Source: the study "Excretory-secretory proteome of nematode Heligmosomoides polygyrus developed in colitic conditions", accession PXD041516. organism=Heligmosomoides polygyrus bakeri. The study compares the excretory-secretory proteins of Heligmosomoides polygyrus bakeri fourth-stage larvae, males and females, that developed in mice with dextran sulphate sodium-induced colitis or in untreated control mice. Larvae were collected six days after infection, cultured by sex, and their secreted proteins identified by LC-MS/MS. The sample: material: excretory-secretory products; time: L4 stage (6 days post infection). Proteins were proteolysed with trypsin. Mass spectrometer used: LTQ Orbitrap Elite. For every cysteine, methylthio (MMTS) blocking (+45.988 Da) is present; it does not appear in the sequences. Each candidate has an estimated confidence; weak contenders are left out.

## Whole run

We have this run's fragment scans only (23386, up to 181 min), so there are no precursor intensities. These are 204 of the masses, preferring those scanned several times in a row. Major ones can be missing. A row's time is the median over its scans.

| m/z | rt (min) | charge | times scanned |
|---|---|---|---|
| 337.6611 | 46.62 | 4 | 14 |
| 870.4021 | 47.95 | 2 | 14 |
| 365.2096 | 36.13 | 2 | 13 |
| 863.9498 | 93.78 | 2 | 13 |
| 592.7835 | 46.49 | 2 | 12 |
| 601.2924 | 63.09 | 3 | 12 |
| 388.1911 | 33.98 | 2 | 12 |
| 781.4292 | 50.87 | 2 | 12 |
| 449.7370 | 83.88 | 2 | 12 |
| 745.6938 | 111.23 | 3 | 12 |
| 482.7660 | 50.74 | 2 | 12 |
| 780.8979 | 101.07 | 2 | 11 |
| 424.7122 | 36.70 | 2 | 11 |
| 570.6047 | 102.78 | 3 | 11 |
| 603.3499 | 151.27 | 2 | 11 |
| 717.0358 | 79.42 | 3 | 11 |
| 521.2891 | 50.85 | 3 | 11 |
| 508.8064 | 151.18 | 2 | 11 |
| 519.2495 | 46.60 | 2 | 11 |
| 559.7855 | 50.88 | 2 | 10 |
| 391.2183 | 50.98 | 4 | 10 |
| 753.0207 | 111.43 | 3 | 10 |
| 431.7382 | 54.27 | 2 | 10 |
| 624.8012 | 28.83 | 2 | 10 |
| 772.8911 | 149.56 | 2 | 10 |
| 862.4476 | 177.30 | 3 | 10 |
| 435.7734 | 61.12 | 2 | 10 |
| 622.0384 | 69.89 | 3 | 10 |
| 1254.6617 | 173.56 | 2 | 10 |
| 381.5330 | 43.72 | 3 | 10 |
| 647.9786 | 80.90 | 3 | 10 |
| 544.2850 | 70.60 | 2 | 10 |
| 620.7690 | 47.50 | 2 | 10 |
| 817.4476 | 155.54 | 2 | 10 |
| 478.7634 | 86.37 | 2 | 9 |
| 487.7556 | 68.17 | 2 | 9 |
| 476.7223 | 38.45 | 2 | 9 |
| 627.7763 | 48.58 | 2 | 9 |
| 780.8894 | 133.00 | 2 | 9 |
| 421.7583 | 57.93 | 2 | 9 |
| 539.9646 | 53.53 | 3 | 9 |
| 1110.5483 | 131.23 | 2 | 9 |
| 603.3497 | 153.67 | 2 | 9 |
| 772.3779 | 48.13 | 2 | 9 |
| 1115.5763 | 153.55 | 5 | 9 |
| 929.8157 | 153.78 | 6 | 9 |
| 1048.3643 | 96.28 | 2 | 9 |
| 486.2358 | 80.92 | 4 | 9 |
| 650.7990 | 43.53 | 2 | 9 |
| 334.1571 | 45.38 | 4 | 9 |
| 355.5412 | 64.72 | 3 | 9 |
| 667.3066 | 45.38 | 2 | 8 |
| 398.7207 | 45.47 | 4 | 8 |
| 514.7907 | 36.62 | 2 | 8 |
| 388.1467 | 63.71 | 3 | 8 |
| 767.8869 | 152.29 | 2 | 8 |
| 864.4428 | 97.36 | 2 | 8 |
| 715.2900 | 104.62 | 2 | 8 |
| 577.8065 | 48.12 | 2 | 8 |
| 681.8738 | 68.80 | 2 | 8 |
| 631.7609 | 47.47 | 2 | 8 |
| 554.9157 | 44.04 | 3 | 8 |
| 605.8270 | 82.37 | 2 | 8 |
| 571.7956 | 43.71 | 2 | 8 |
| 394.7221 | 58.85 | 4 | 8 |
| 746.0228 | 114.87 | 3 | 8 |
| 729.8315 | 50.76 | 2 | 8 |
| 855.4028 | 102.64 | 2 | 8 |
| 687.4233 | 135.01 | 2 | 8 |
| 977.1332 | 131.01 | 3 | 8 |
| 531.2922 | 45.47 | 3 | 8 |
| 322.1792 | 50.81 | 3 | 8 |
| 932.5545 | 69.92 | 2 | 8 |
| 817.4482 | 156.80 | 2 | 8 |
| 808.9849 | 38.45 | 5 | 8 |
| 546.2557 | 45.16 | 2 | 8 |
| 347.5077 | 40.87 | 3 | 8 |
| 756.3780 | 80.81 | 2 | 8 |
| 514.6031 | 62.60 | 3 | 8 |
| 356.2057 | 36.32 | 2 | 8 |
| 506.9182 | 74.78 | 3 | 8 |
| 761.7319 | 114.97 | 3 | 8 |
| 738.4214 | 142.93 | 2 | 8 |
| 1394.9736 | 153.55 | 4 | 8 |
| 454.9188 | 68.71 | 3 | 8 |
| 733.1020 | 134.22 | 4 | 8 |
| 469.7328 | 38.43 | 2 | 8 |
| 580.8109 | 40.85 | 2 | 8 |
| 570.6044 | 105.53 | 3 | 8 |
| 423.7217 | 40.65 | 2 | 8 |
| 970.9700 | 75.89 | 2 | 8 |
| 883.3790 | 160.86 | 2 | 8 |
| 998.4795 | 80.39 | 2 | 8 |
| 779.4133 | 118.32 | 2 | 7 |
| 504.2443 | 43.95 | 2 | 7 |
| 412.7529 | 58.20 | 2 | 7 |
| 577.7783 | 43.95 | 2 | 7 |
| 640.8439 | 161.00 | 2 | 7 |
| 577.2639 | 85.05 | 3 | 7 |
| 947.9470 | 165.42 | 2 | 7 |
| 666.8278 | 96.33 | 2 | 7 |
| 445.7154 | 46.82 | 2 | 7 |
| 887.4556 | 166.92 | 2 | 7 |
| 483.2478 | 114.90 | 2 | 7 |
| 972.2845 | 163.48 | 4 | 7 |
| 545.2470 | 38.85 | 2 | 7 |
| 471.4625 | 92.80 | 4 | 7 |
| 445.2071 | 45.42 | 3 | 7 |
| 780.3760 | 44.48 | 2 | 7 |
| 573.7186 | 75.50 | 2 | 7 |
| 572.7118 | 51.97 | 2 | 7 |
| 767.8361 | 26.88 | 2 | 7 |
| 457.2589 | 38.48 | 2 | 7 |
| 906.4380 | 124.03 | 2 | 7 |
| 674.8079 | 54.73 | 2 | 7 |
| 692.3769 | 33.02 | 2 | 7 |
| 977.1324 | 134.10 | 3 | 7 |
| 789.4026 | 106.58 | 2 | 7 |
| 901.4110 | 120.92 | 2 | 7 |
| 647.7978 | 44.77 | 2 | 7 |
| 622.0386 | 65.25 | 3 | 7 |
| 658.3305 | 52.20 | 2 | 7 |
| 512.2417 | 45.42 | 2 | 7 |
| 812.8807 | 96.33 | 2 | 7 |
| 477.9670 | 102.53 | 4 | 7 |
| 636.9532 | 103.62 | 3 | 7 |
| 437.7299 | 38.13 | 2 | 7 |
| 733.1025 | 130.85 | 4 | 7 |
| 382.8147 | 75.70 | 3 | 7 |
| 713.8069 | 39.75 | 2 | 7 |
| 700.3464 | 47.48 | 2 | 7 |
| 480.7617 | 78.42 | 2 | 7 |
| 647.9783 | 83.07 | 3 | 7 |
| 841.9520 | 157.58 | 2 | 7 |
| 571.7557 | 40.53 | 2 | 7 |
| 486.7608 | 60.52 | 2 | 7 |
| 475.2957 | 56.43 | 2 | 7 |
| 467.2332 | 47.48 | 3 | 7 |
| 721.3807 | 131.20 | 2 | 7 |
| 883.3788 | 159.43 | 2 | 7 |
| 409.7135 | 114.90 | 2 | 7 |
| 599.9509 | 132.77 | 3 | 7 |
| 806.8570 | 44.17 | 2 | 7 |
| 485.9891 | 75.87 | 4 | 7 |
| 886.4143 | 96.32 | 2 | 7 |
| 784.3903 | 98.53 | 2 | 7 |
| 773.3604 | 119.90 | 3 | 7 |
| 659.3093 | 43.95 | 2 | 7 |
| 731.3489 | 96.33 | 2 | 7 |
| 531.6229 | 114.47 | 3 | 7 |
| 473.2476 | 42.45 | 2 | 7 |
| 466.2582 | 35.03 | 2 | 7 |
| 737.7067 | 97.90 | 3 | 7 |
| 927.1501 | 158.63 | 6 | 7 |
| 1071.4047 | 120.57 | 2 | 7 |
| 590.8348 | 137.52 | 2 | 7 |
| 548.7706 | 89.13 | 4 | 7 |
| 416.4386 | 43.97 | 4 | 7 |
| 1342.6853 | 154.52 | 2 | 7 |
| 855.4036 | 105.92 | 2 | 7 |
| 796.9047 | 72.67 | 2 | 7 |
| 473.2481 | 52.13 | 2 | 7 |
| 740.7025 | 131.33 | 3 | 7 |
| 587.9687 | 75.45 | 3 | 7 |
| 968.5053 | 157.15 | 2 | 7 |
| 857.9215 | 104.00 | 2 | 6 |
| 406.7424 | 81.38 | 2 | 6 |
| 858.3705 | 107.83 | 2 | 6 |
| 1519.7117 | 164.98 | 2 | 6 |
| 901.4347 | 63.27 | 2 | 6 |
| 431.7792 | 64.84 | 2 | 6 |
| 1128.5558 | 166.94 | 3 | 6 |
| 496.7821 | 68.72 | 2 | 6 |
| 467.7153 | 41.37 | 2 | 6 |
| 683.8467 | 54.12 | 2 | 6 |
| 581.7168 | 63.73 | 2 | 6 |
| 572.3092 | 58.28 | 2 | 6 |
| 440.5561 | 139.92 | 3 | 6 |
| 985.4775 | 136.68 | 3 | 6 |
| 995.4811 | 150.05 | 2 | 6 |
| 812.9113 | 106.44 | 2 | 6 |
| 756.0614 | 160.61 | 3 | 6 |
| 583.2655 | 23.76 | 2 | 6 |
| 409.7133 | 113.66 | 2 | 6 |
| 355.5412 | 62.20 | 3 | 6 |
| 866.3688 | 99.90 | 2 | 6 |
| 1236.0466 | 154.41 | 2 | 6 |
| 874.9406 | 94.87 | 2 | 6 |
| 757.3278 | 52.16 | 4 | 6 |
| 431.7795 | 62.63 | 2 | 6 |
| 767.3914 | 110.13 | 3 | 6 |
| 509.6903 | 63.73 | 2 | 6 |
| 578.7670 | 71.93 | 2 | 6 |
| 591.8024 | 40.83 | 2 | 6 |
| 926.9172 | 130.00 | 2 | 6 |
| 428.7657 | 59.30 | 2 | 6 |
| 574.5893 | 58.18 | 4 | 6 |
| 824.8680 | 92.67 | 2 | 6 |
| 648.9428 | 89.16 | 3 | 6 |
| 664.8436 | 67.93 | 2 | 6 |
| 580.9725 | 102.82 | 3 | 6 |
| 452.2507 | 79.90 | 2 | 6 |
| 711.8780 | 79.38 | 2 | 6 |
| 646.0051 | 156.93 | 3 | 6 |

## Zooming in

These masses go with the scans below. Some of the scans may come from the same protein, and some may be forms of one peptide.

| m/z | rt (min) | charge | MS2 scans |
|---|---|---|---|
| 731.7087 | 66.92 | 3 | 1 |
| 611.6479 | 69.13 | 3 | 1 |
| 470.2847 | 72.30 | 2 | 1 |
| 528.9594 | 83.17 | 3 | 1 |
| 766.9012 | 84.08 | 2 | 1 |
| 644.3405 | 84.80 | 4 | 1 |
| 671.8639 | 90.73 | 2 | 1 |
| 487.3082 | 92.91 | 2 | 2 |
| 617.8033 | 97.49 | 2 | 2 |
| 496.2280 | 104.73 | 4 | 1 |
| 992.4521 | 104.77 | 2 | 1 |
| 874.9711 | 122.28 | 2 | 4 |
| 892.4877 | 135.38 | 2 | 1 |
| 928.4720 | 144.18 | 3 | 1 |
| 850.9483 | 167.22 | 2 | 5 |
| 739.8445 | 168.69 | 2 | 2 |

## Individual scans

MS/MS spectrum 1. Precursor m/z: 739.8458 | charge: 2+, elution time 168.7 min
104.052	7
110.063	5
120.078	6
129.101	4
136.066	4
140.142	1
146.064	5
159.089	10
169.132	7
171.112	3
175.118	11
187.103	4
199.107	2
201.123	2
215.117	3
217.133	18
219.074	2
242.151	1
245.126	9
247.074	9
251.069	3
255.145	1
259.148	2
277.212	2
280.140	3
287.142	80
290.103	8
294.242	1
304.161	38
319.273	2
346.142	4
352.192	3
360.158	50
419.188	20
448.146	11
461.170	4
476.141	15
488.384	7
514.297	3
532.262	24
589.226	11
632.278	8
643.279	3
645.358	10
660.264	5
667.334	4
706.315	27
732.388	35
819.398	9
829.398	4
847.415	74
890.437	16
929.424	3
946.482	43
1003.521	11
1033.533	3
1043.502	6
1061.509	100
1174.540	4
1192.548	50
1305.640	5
Assignments: {"y1": 175.118, "y2": 304.161, "y3": 419.188, "y5": 645.358, "y6": 732.388, "y7": 847.415, "y8": 946.482, "y9": 1061.509, "y10": 1192.548, "y11": 1305.640, "b2": 287.142, "b5": 632.278, "y7-18": 829.398, "y9-18": 1043.502, "y10-18": 1174.540, "a1": 146.064, "a2": 259.148, "SI internal": 201.123, "MD internal": 247.074, "MDV internal": 346.142, "LMD internal": 360.158, "MDVD internal": 461.170, "imm M": 104.052}
Best candidate: [Acetyl]-MLMDVDSILDER, probability 99%

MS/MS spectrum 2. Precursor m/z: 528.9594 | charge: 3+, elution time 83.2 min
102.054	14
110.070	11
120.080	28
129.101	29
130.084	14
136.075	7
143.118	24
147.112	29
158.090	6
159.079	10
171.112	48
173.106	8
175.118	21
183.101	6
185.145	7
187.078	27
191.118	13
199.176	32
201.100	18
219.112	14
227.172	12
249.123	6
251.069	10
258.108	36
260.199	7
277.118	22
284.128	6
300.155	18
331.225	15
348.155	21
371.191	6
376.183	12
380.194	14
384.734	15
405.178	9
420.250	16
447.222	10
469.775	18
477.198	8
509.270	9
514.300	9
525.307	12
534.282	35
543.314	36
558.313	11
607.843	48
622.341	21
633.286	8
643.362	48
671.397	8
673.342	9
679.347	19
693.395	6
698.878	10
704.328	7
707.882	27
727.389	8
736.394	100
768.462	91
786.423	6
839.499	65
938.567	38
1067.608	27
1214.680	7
Assignments: {"y1": 147.112, "y2": 260.199, "y5": 543.314, "y7": 768.462, "y7^2+": 384.734, "y8": 839.499, "y8^2+": 420.250, "y9": 938.567, "y10": 1067.608, "y11": 1214.680, "y11^2+": 607.843, "y12^2+": 643.362, "y13^2+": 707.882, "y14^2+": 736.394, "b2": 171.112, "b3": 300.155, "b4": 371.191, "y1-18": 129.101, "y1-17": 130.084, "y5-18": 525.307, "y13-18^2+": 698.878, "y14-18^2+": 727.389, "a2": 143.118, "AF-28 internal": 191.118, "AF internal": 219.112, "FE-28 internal": 249.123, "GEA internal": 258.108, "FE internal": 277.118, "EAF internal": 348.155, "FEV internal": 376.183, "GEAF internal": 405.178, "AFEV internal": 447.222, "EAFE internal": 477.198, "PKPDA internal": 509.270, "imm E": 102.054, "imm F": 120.080}
Best candidate: LGEAFEVAPKPDALK, probability 99%

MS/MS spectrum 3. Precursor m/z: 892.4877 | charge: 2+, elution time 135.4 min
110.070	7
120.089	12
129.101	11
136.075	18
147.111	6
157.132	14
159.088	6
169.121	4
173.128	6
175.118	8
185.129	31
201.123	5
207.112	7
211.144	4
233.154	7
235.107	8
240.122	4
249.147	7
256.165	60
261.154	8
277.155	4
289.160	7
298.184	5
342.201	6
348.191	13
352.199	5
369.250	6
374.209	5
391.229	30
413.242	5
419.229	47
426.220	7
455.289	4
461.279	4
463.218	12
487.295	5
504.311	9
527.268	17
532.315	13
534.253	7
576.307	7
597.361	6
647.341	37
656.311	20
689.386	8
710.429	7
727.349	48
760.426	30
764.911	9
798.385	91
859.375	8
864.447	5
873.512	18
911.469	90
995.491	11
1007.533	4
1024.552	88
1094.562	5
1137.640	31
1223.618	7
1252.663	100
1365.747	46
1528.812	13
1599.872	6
Assignments: {"y1": 175.118, "y2": 289.160, "y3": 426.220, "y4": 527.268, "y5": 656.311, "y6": 727.349, "y7": 798.385, "y8": 911.469, "y9": 1024.552, "y10": 1137.640, "y11": 1252.663, "y12": 1365.747, "y13": 1528.812, "y13^2+": 764.911, "b2": 185.129, "b3": 256.165, "b4": 419.229, "b5": 532.315, "b6": 647.341, "b7": 760.426, "b8": 873.512, "y9-17": 1007.533, "a2": 157.132, "AY-28 internal": 207.112, "AY internal": 235.107, "YI internal": 277.155, "IDI internal": 342.201, "LAY internal": 348.191, "LLAA internal": 369.250, "IDIL internal": 455.289, "LAYI internal": 461.279, "AYID internal": 463.218, "imm H": 110.070, "imm Y": 136.075}
Best candidate: ALAYIDILLAAETHNR, probability 99%

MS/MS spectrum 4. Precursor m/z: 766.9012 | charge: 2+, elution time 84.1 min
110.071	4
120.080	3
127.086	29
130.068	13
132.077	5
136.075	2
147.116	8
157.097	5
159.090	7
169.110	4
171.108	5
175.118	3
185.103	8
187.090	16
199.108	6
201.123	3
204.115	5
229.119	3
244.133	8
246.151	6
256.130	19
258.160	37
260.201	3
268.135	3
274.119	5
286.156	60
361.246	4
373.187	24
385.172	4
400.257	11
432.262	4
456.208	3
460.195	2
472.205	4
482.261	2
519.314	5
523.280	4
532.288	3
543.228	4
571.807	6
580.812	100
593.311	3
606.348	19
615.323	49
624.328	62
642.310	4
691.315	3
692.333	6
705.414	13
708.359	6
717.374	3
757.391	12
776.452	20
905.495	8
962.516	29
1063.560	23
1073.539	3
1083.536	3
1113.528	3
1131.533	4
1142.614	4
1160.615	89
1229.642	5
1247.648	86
Assignments: {"y3": 361.246, "y5": 519.314, "y6": 606.348, "y7": 705.414, "y8": 776.452, "y9": 905.495, "y10": 962.516, "y11": 1063.560, "y11^2+": 532.288, "y12": 1160.615, "y12^2+": 580.812, "y13": 1247.648, "y13^2+": 624.328, "y14^2+": 717.374, "b2": 286.156, "b3": 373.187, "y11-18^2+": 523.280, "y12-18": 1142.614, "y12-18^2+": 571.807, "y13-18": 1229.642, "y13-18^2+": 615.323, "y14-18^2+": 708.359, "a2": 258.160, "PT internal": 199.108, "PTG internal": 256.130, "WS internal": 274.119, "PTGE internal": 385.172, "PTGEA internal": 456.208, "imm W": 159.090}
Best candidate: VWSPTGEAVSSATLK, probability 99%

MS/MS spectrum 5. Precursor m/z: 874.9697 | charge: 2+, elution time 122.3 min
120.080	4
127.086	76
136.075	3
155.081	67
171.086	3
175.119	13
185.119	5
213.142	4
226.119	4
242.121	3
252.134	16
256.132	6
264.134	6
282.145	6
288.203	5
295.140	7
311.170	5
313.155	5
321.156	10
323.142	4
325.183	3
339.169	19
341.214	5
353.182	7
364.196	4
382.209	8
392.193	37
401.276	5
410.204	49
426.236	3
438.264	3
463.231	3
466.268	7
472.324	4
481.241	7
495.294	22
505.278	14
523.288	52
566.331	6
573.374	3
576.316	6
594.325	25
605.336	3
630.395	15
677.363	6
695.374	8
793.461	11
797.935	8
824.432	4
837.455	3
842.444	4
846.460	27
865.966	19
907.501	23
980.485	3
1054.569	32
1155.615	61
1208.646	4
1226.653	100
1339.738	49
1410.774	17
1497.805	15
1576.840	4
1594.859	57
Assignments: {"y1": 175.119, "y2": 288.203, "y4": 472.324, "y5": 573.374, "y6": 630.395, "y7": 793.461, "y8": 907.501, "y9": 1054.569, "y10": 1155.615, "y11": 1226.653, "y12": 1339.738, "y13": 1410.774, "y14": 1497.805, "y15": 1594.859, "y15^2+": 797.935, "y16^2+": 846.460, "b2": 155.081, "b3": 252.134, "b4": 339.169, "b5": 410.204, "b6": 523.288, "b7": 594.325, "b8": 695.374, "b9": 842.444, "y11-18": 1208.646, "y15-18": 1576.840, "y16-18^2+": 837.455, "b4-18": 321.156, "b5-18": 392.193, "b6-18": 505.278, "b7-18": 576.316, "b8-18": 677.363, "b9-18": 824.432, "a2": 127.086, "a4": 311.170, "a5": 382.209, "a6": 495.294, "a7": 566.331, "parent-18^2+": 865.966, "PPS-18 internal": 264.134, "PPS internal": 282.145, "PPSA internal": 353.182, "PPSAI internal": 466.268, "imm F": 120.080, "imm Y": 136.075}
Best candidate: GPPSAIATFNYGTALIR, probability 99%

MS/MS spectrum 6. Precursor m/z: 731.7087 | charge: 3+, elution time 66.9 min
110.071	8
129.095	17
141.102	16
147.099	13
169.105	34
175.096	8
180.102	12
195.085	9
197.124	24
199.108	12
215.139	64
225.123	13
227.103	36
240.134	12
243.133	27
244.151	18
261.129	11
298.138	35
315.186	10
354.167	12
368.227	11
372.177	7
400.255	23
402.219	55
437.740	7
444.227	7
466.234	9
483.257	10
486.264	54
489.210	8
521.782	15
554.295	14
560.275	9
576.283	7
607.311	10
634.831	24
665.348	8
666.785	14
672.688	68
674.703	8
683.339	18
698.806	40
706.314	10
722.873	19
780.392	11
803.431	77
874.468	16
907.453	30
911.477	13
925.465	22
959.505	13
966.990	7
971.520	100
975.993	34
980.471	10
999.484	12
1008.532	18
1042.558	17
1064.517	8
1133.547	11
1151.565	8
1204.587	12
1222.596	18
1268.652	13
Assignments: {"y5": 607.311, "y7": 803.431, "y7^2+": 402.219, "y8": 874.468, "y8^2+": 437.740, "y9": 971.520, "y9^2+": 486.264, "y10": 1042.558, "y10^2+": 521.782, "y12": 1268.652, "y12^2+": 634.831, "y18^2+": 911.477, "y19^2+": 975.993, "b2": 243.133, "b3": 372.177, "b9": 925.465, "b11": 1151.565, "b11^2+": 576.283, "b12": 1222.596, "y19-18^2+": 966.990, "b2-18": 225.123, "b3-18": 354.167, "b9-18": 907.453, "b11-18": 1133.547, "b12-18": 1204.587, "a2": 215.139, "PE-28 internal": 199.108, "PE internal": 227.103, "PAA internal": 240.134, "APE internal": 298.138, "KPAA internal": 368.227, "PAAPE internal": 466.234, "PVYEA internal": 560.275}
Best candidate: EIEADKPAAPEAPAPVYEAPK, probability 90%

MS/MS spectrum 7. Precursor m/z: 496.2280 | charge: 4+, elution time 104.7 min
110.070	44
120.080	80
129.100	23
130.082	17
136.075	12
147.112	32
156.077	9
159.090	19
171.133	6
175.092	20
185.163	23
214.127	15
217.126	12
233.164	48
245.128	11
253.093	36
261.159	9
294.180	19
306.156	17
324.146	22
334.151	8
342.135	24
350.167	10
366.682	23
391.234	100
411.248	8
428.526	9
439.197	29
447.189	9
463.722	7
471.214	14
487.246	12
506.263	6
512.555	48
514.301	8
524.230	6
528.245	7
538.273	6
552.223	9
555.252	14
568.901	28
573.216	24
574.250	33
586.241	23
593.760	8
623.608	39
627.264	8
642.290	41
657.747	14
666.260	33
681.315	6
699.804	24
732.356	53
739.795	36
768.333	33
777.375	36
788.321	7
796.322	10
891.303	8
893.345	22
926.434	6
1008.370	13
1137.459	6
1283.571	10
Assignments: {"y1": 147.112, "y2": 294.180, "y3": 391.234, "y4": 506.263, "y6": 732.356, "y6^2+": 366.682, "y8": 926.434, "y8^2+": 463.722, "y9^2+": 528.245, "y10^2+": 593.760, "y15^3+": 623.608, "b2": 261.159, "b13^2+": 796.322, "a2": 233.164, "imm H": 110.070, "imm F": 120.080}
Best candidate: LFMQEFMEGHPEDPFK, probability 99%

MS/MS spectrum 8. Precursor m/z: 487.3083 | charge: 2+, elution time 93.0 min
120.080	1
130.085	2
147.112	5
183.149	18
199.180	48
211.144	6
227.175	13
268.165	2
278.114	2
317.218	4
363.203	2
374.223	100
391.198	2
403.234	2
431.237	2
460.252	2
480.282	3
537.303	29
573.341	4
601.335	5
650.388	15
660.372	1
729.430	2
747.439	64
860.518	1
Assignments: {"y1": 147.112, "y3": 317.218, "y4": 480.282, "y5": 537.303, "y6": 650.388, "y7": 747.439, "y7^2+": 374.223, "y8": 860.518, "b2": 227.175, "y1-17": 130.085, "a2": 199.180, "LP-28 internal": 183.149, "LP internal": 211.144, "PIG internal": 268.165, "GYG internal": 278.114, "IGYG internal": 391.198, "PIGYGI internal": 601.335}
Best candidate: LLPIGYGIK, probability 99%

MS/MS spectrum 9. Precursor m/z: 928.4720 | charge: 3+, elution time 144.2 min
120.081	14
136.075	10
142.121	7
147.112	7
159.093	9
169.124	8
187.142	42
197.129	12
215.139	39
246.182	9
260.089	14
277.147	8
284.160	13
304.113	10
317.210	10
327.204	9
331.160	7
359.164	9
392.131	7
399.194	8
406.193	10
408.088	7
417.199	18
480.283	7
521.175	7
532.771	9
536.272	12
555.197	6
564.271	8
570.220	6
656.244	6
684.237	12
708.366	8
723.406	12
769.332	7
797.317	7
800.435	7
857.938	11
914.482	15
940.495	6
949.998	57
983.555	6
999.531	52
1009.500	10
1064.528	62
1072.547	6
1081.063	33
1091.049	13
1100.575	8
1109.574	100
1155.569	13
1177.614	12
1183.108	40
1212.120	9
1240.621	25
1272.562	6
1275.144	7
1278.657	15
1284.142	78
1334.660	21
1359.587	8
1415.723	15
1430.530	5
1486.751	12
Assignments: {"y1": 147.112, "y2": 246.182, "y4": 480.283, "y7": 723.406, "y10": 1064.528, "y10^2+": 532.771, "y11": 1177.614, "y12": 1278.657, "y13": 1415.723, "y13^2+": 708.366, "y14": 1486.751, "y16^2+": 857.938, "y17^2+": 914.482, "y18^2+": 949.998, "y19^2+": 999.531, "y20^2+": 1081.063, "y21^2+": 1109.574, "y22^2+": 1183.108, "y23^2+": 1240.621, "y24^2+": 1284.142, "y25^2+": 1334.660, "b2": 215.139, "b4": 417.199, "b5": 564.271, "y20-17^2+": 1072.547, "y21-18^2+": 1100.575, "y24-18^2+": 1275.144, "b2-18": 197.129, "b3-18": 284.160, "b4-18": 399.194, "a2": 187.142, "a5": 536.272, "DSG internal": 260.089, "TSD internal": 304.113, "imm F": 120.081, "imm Y": 136.075}
Best candidate: LTSDFGYVALDIAHTIPEDSGVYAVK with an M+2 precursor, probability 99%

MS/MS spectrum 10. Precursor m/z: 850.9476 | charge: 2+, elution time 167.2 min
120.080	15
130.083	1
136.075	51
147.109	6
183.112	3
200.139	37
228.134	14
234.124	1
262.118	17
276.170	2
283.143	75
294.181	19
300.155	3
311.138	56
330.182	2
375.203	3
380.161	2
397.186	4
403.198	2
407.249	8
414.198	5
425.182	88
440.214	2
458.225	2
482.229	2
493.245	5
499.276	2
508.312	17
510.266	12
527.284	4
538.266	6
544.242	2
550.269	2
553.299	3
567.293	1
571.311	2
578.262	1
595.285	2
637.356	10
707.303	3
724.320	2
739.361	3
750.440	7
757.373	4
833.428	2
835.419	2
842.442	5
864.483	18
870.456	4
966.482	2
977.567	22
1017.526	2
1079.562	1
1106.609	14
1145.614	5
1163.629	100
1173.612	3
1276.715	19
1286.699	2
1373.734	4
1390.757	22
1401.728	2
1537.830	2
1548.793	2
Assignments: {"y2": 294.181, "y4": 508.312, "y5": 637.356, "y6": 750.440, "y7": 864.483, "y8": 977.567, "y9": 1106.609, "y10": 1163.629, "y11": 1276.715, "y12": 1390.757, "y13": 1537.830, "b2": 311.138, "b3": 425.182, "b4": 538.266, "b5": 595.285, "y2-18": 276.170, "y10-18": 1145.614, "y12-17": 1373.734, "b5-17": 578.262, "b6-17": 707.303, "a2": 283.143, "a3": 397.186, "a5": 567.293, "parent-17^2+": 842.442, "NI-28 internal": 200.139, "NI internal": 228.134, "FN-28 internal": 234.124, "FN internal": 262.118, "IGE internal": 300.155, "FNI internal": 375.203, "NIGE internal": 414.198, "NLET internal": 458.225, "imm F": 120.080, "imm Y": 136.075}
Best candidate: YFNIGELNLETIFK, probability 99%

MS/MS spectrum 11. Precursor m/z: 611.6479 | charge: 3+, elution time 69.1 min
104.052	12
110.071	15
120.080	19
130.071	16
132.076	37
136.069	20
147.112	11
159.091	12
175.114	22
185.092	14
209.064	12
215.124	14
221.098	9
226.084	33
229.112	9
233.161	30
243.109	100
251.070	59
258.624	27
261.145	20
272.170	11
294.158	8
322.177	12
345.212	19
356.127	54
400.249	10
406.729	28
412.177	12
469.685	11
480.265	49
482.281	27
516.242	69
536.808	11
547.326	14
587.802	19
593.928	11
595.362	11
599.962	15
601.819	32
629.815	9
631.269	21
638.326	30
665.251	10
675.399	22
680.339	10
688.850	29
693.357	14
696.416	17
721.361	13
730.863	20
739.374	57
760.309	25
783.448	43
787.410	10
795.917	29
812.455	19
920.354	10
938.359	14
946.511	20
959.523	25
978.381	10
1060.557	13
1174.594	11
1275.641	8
Assignments: {"y4": 482.281, "y5": 595.362, "y6": 696.416, "y7": 783.448, "y8": 946.511, "y9": 1060.557, "y10": 1174.594, "y10^2+": 587.802, "y11": 1275.641, "y11^2+": 638.326, "y12^2+": 688.850, "y13^2+": 739.374, "y14^2+": 795.917, "b2": 243.109, "y11-17^2+": 629.815, "y12-17^2+": 680.339, "y13-17^2+": 730.863, "b2-17": 226.084, "imm H": 110.071}
Best candidate: NQITTTNNYSTLHIGR, probability 99%

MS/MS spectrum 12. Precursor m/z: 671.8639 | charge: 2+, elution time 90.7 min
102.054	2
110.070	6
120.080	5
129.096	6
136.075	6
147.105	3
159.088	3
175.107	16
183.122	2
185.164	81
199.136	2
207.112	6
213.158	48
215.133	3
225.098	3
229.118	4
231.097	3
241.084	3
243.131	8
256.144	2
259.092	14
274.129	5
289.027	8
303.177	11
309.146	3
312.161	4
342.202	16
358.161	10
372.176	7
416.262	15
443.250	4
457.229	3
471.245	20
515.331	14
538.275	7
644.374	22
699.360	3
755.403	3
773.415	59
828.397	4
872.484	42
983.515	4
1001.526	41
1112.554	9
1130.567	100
Assignments: {"y2": 303.177, "y3": 416.262, "y4": 515.331, "y5": 644.374, "y6": 773.415, "y7": 872.484, "y8": 1001.526, "y9": 1130.567, "b2": 213.158, "b3": 342.202, "b4": 471.245, "b6": 699.360, "b7": 828.397, "y6-18": 755.403, "y8-18": 983.515, "y9-18": 1112.554, "a2": 185.164, "a4": 443.250, "EV internal": 229.118, "EE-28 internal": 231.097, "EE-18 internal": 241.084, "EE internal": 259.092, "EEV internal": 358.161, "IEE internal": 372.176, "VEEV internal": 457.229, "imm E": 102.054}
Best candidate: VIEEVEEVIQR, probability 99%

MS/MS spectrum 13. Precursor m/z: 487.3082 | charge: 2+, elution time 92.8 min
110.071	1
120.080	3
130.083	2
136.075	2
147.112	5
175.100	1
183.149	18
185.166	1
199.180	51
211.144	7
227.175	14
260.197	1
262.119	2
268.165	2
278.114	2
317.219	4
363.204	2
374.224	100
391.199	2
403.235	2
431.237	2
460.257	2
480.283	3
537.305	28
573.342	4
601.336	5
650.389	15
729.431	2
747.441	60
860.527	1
The same precursor as scan 8 and at about the same time. Shared peaks include scan 8's y1, y3, y4, y5, y6, y7, y7^2+ and y8.
Assignments: {"y1": 147.112, "y2": 260.197, "y3": 317.219, "y4": 480.283, "y5": 537.305, "y6": 650.389, "y7": 747.441, "y7^2+": 374.224, "y8": 860.527, "b2": 227.175, "a2": 199.180, "LP-28 internal": 183.149, "LP internal": 211.144, "PIG internal": 268.165, "GYG internal": 278.114, "IGYG internal": 391.199, "PIGYGI internal": 601.336, "imm Y": 136.075}
Best candidate: LLPIGYGIK, probability 99%

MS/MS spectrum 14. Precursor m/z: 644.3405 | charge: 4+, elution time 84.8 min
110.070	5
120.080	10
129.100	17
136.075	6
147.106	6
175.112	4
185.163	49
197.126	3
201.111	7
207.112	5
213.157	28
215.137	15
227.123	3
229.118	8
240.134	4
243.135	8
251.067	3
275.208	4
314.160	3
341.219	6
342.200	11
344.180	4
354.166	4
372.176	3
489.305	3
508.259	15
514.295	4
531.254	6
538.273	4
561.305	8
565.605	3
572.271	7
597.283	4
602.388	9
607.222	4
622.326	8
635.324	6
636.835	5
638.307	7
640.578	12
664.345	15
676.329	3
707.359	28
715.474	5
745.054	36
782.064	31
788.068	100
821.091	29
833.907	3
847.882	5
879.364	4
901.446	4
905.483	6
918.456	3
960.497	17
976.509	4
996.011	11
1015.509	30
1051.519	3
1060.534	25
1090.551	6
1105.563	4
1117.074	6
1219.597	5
Assignments: {"y3": 341.219, "y5": 561.305, "y6": 676.329, "y8": 918.456, "y9": 1015.509, "y9^2+": 508.259, "y17^2+": 960.497, "y18^2+": 996.011, "y18^3+": 664.345, "y19^2+": 1060.534, "y19^3+": 707.359, "y20^2+": 1117.074, "y20^3+": 745.054, "y21^3+": 788.068, "y22^3+": 821.091, "b2": 213.157, "b3": 342.200, "y19-18^2+": 1051.519, "a2": 185.163, "EI-28 internal": 215.137, "VE internal": 229.118, "EI internal": 243.135, "EIE-18 internal": 354.166, "EIE internal": 372.176, "imm Y": 136.075}
Best candidate: IVEIEAPRPPAEEKPEIDYGPPK, probability 99%

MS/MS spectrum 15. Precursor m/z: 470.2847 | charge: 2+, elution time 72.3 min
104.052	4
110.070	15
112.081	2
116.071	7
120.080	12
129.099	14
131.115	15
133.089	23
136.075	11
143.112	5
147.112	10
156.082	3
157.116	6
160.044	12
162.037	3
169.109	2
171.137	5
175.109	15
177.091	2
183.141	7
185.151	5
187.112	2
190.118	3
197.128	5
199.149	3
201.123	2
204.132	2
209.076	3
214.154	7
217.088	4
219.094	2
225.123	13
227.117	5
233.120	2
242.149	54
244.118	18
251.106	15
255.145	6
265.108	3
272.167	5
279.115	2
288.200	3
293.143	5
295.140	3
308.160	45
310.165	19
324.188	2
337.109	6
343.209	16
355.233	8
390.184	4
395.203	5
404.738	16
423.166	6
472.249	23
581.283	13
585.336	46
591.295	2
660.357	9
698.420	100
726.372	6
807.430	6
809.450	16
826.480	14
Assignments: {"y3": 343.209, "y4": 472.249, "y5": 585.336, "y6": 698.420, "y7": 826.480, "b2": 242.149, "b3": 355.233, "y2-17": 255.145, "y7-17": 809.450, "y7-18^2+": 404.738, "b2-17": 225.123, "a2": 214.154}
Best candidate: IQILEAPR, probability 99%

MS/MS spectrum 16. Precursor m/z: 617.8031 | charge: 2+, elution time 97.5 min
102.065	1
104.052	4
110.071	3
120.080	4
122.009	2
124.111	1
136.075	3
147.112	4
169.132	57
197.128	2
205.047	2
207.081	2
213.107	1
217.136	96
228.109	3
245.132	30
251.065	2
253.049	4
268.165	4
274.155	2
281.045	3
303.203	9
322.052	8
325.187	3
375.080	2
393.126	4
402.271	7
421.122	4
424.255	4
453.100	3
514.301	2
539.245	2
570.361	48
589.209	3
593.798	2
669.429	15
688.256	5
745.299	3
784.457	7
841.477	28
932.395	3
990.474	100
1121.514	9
Assignments: {"y1": 147.112, "y3": 303.203, "y4": 402.271, "y6": 570.361, "y7": 669.429, "y8": 784.457, "y9": 841.477, "y10": 990.474, "y11": 1121.514, "b2": 245.132, "b9": 932.395, "a2": 217.136, "VP-28 internal": 169.132, "VP internal": 197.128, "MC-28 internal": 253.049, "VPA internal": 268.165, "MC internal": 281.045, "CGD internal": 322.052, "PAVG internal": 325.187, "CGDV internal": 421.122, "PAVGV internal": 424.255, "imm M": 104.052}
Best candidate: LMCGDVPAVGVK, probability 99%

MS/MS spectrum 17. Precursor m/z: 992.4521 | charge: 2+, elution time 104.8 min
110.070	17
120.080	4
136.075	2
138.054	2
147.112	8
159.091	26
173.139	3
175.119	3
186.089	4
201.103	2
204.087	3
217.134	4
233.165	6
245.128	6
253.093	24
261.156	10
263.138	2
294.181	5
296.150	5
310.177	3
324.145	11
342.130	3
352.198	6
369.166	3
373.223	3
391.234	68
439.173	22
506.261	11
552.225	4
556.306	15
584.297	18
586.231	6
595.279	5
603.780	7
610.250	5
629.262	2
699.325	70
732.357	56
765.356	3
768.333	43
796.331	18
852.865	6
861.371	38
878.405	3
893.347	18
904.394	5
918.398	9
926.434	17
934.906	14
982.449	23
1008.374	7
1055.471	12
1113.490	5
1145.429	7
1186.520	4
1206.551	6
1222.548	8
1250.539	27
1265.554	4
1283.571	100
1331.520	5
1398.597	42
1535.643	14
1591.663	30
Assignments: {"y1": 147.112, "y2": 294.181, "y3": 391.234, "y4": 506.261, "y6": 732.357, "y8": 926.434, "y9": 1055.471, "y10": 1186.520, "y14^2+": 861.371, "y15^2+": 934.906, "b2": 261.156, "b9": 1113.490, "b10": 1250.539, "b13": 1591.663, "b13^2+": 796.331, "b15^2+": 918.398, "y3-18": 373.223, "y14-17^2+": 852.865, "a2": 233.165, "parent-18^2+": 982.449, "PF-28 internal": 217.134, "PF internal": 245.128, "PED internal": 342.130, "imm H": 110.070, "imm F": 120.080}
Best candidate: LFMQEFMEGHPEDPFK with an M+2 precursor, probability 99%

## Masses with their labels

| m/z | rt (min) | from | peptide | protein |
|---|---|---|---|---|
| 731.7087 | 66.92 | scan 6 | EIEADKPAAPEAPAPVYEAPK | Immunoglobulin I-set domain protein (A0A3P8B708) |
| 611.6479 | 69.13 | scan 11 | NQITTTNNYSTLHIGR | Immunoglobulin I-set domain protein (A0A3P8B708) |
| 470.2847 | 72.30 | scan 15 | IQILEAPR | Immunoglobulin I-set domain protein (A0A3P8B708) |
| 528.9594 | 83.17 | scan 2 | LGEAFEVAPKPDALK | Immunoglobulin I-set domain protein (A0A3P8B708) |
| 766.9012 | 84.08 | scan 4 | VWSPTGEAVSSATLK | Immunoglobulin I-set domain protein (A0A3P8B708) |
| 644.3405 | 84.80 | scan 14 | IVEIEAPRPPAEEKPEIDYGPPK | Immunoglobulin I-set domain protein (A0A3P8B708) |
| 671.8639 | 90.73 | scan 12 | VIEEVEEVIQR | Immunoglobulin I-set domain protein (A0A3P8B708) |
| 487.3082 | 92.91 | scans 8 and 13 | LLPIGYGIK | Elongation factor 1-beta (A0A183FWW6) |
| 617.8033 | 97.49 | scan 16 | LMCGDVPAVGVK | Transthyretin-like family protein (A0A183FDH4) |
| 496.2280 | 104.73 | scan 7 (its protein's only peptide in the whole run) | LFMQEFMEGHPEDPFK | Aldo_ket_red domain-containing protein (A0A3P8EHA3) (rests on one peptide) |
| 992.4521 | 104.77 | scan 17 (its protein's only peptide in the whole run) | LFMQEFMEGHPEDPFK with an M+2 precursor | Aldo_ket_red domain-containing protein (A0A3P8EHA3) (rests on one peptide) |
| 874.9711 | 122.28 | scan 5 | GPPSAIATFNYGTALIR | Mitochondrial fission 1 protein (A0A183FKK2) |
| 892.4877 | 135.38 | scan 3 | ALAYIDILLAAETHNR | Mitochondrial fission 1 protein (A0A183FKK2) |
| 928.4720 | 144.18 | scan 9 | LTSDFGYVALDIAHTIPEDSGVYAVK with an M+2 precursor | Immunoglobulin I-set domain protein (A0A3P8B708) |
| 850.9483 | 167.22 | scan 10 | YFNIGELNLETIFK | Transthyretin-like family protein (A0A183FDH4) |
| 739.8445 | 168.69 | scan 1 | [Acetyl]-MLMDVDSILDER | Mitochondrial fission 1 protein (A0A183FKK2) |

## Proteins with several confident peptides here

- Scans 1, 3 and 5: 3 peptides of Mitochondrial fission 1 protein (HPBE_LOCUS7684, A0A183FKK2). These scans cover residues 1-12, 32-48 and 94-109 of its 152 residues.
- Scans 2, 4, 6, 9, 11, 12, 14 and 15: 8 peptides of Immunoglobulin I-set domain protein (HPBE_LOCUS6283, A0A3P8B708). These scans cover residues 1381-1406, 1792-1802, 1916-1923, 2013-2027, 2181-2201, 2449-2471, 3062-3076 and 3415-3430 of its 3783 residues.
- Scans 10 and 16: 2 peptides of Transthyretin-like family protein (HPBE_LOCUS4295, A0A183FDH4). These scans cover residues 27-38 and 126-139 of its 146 residues.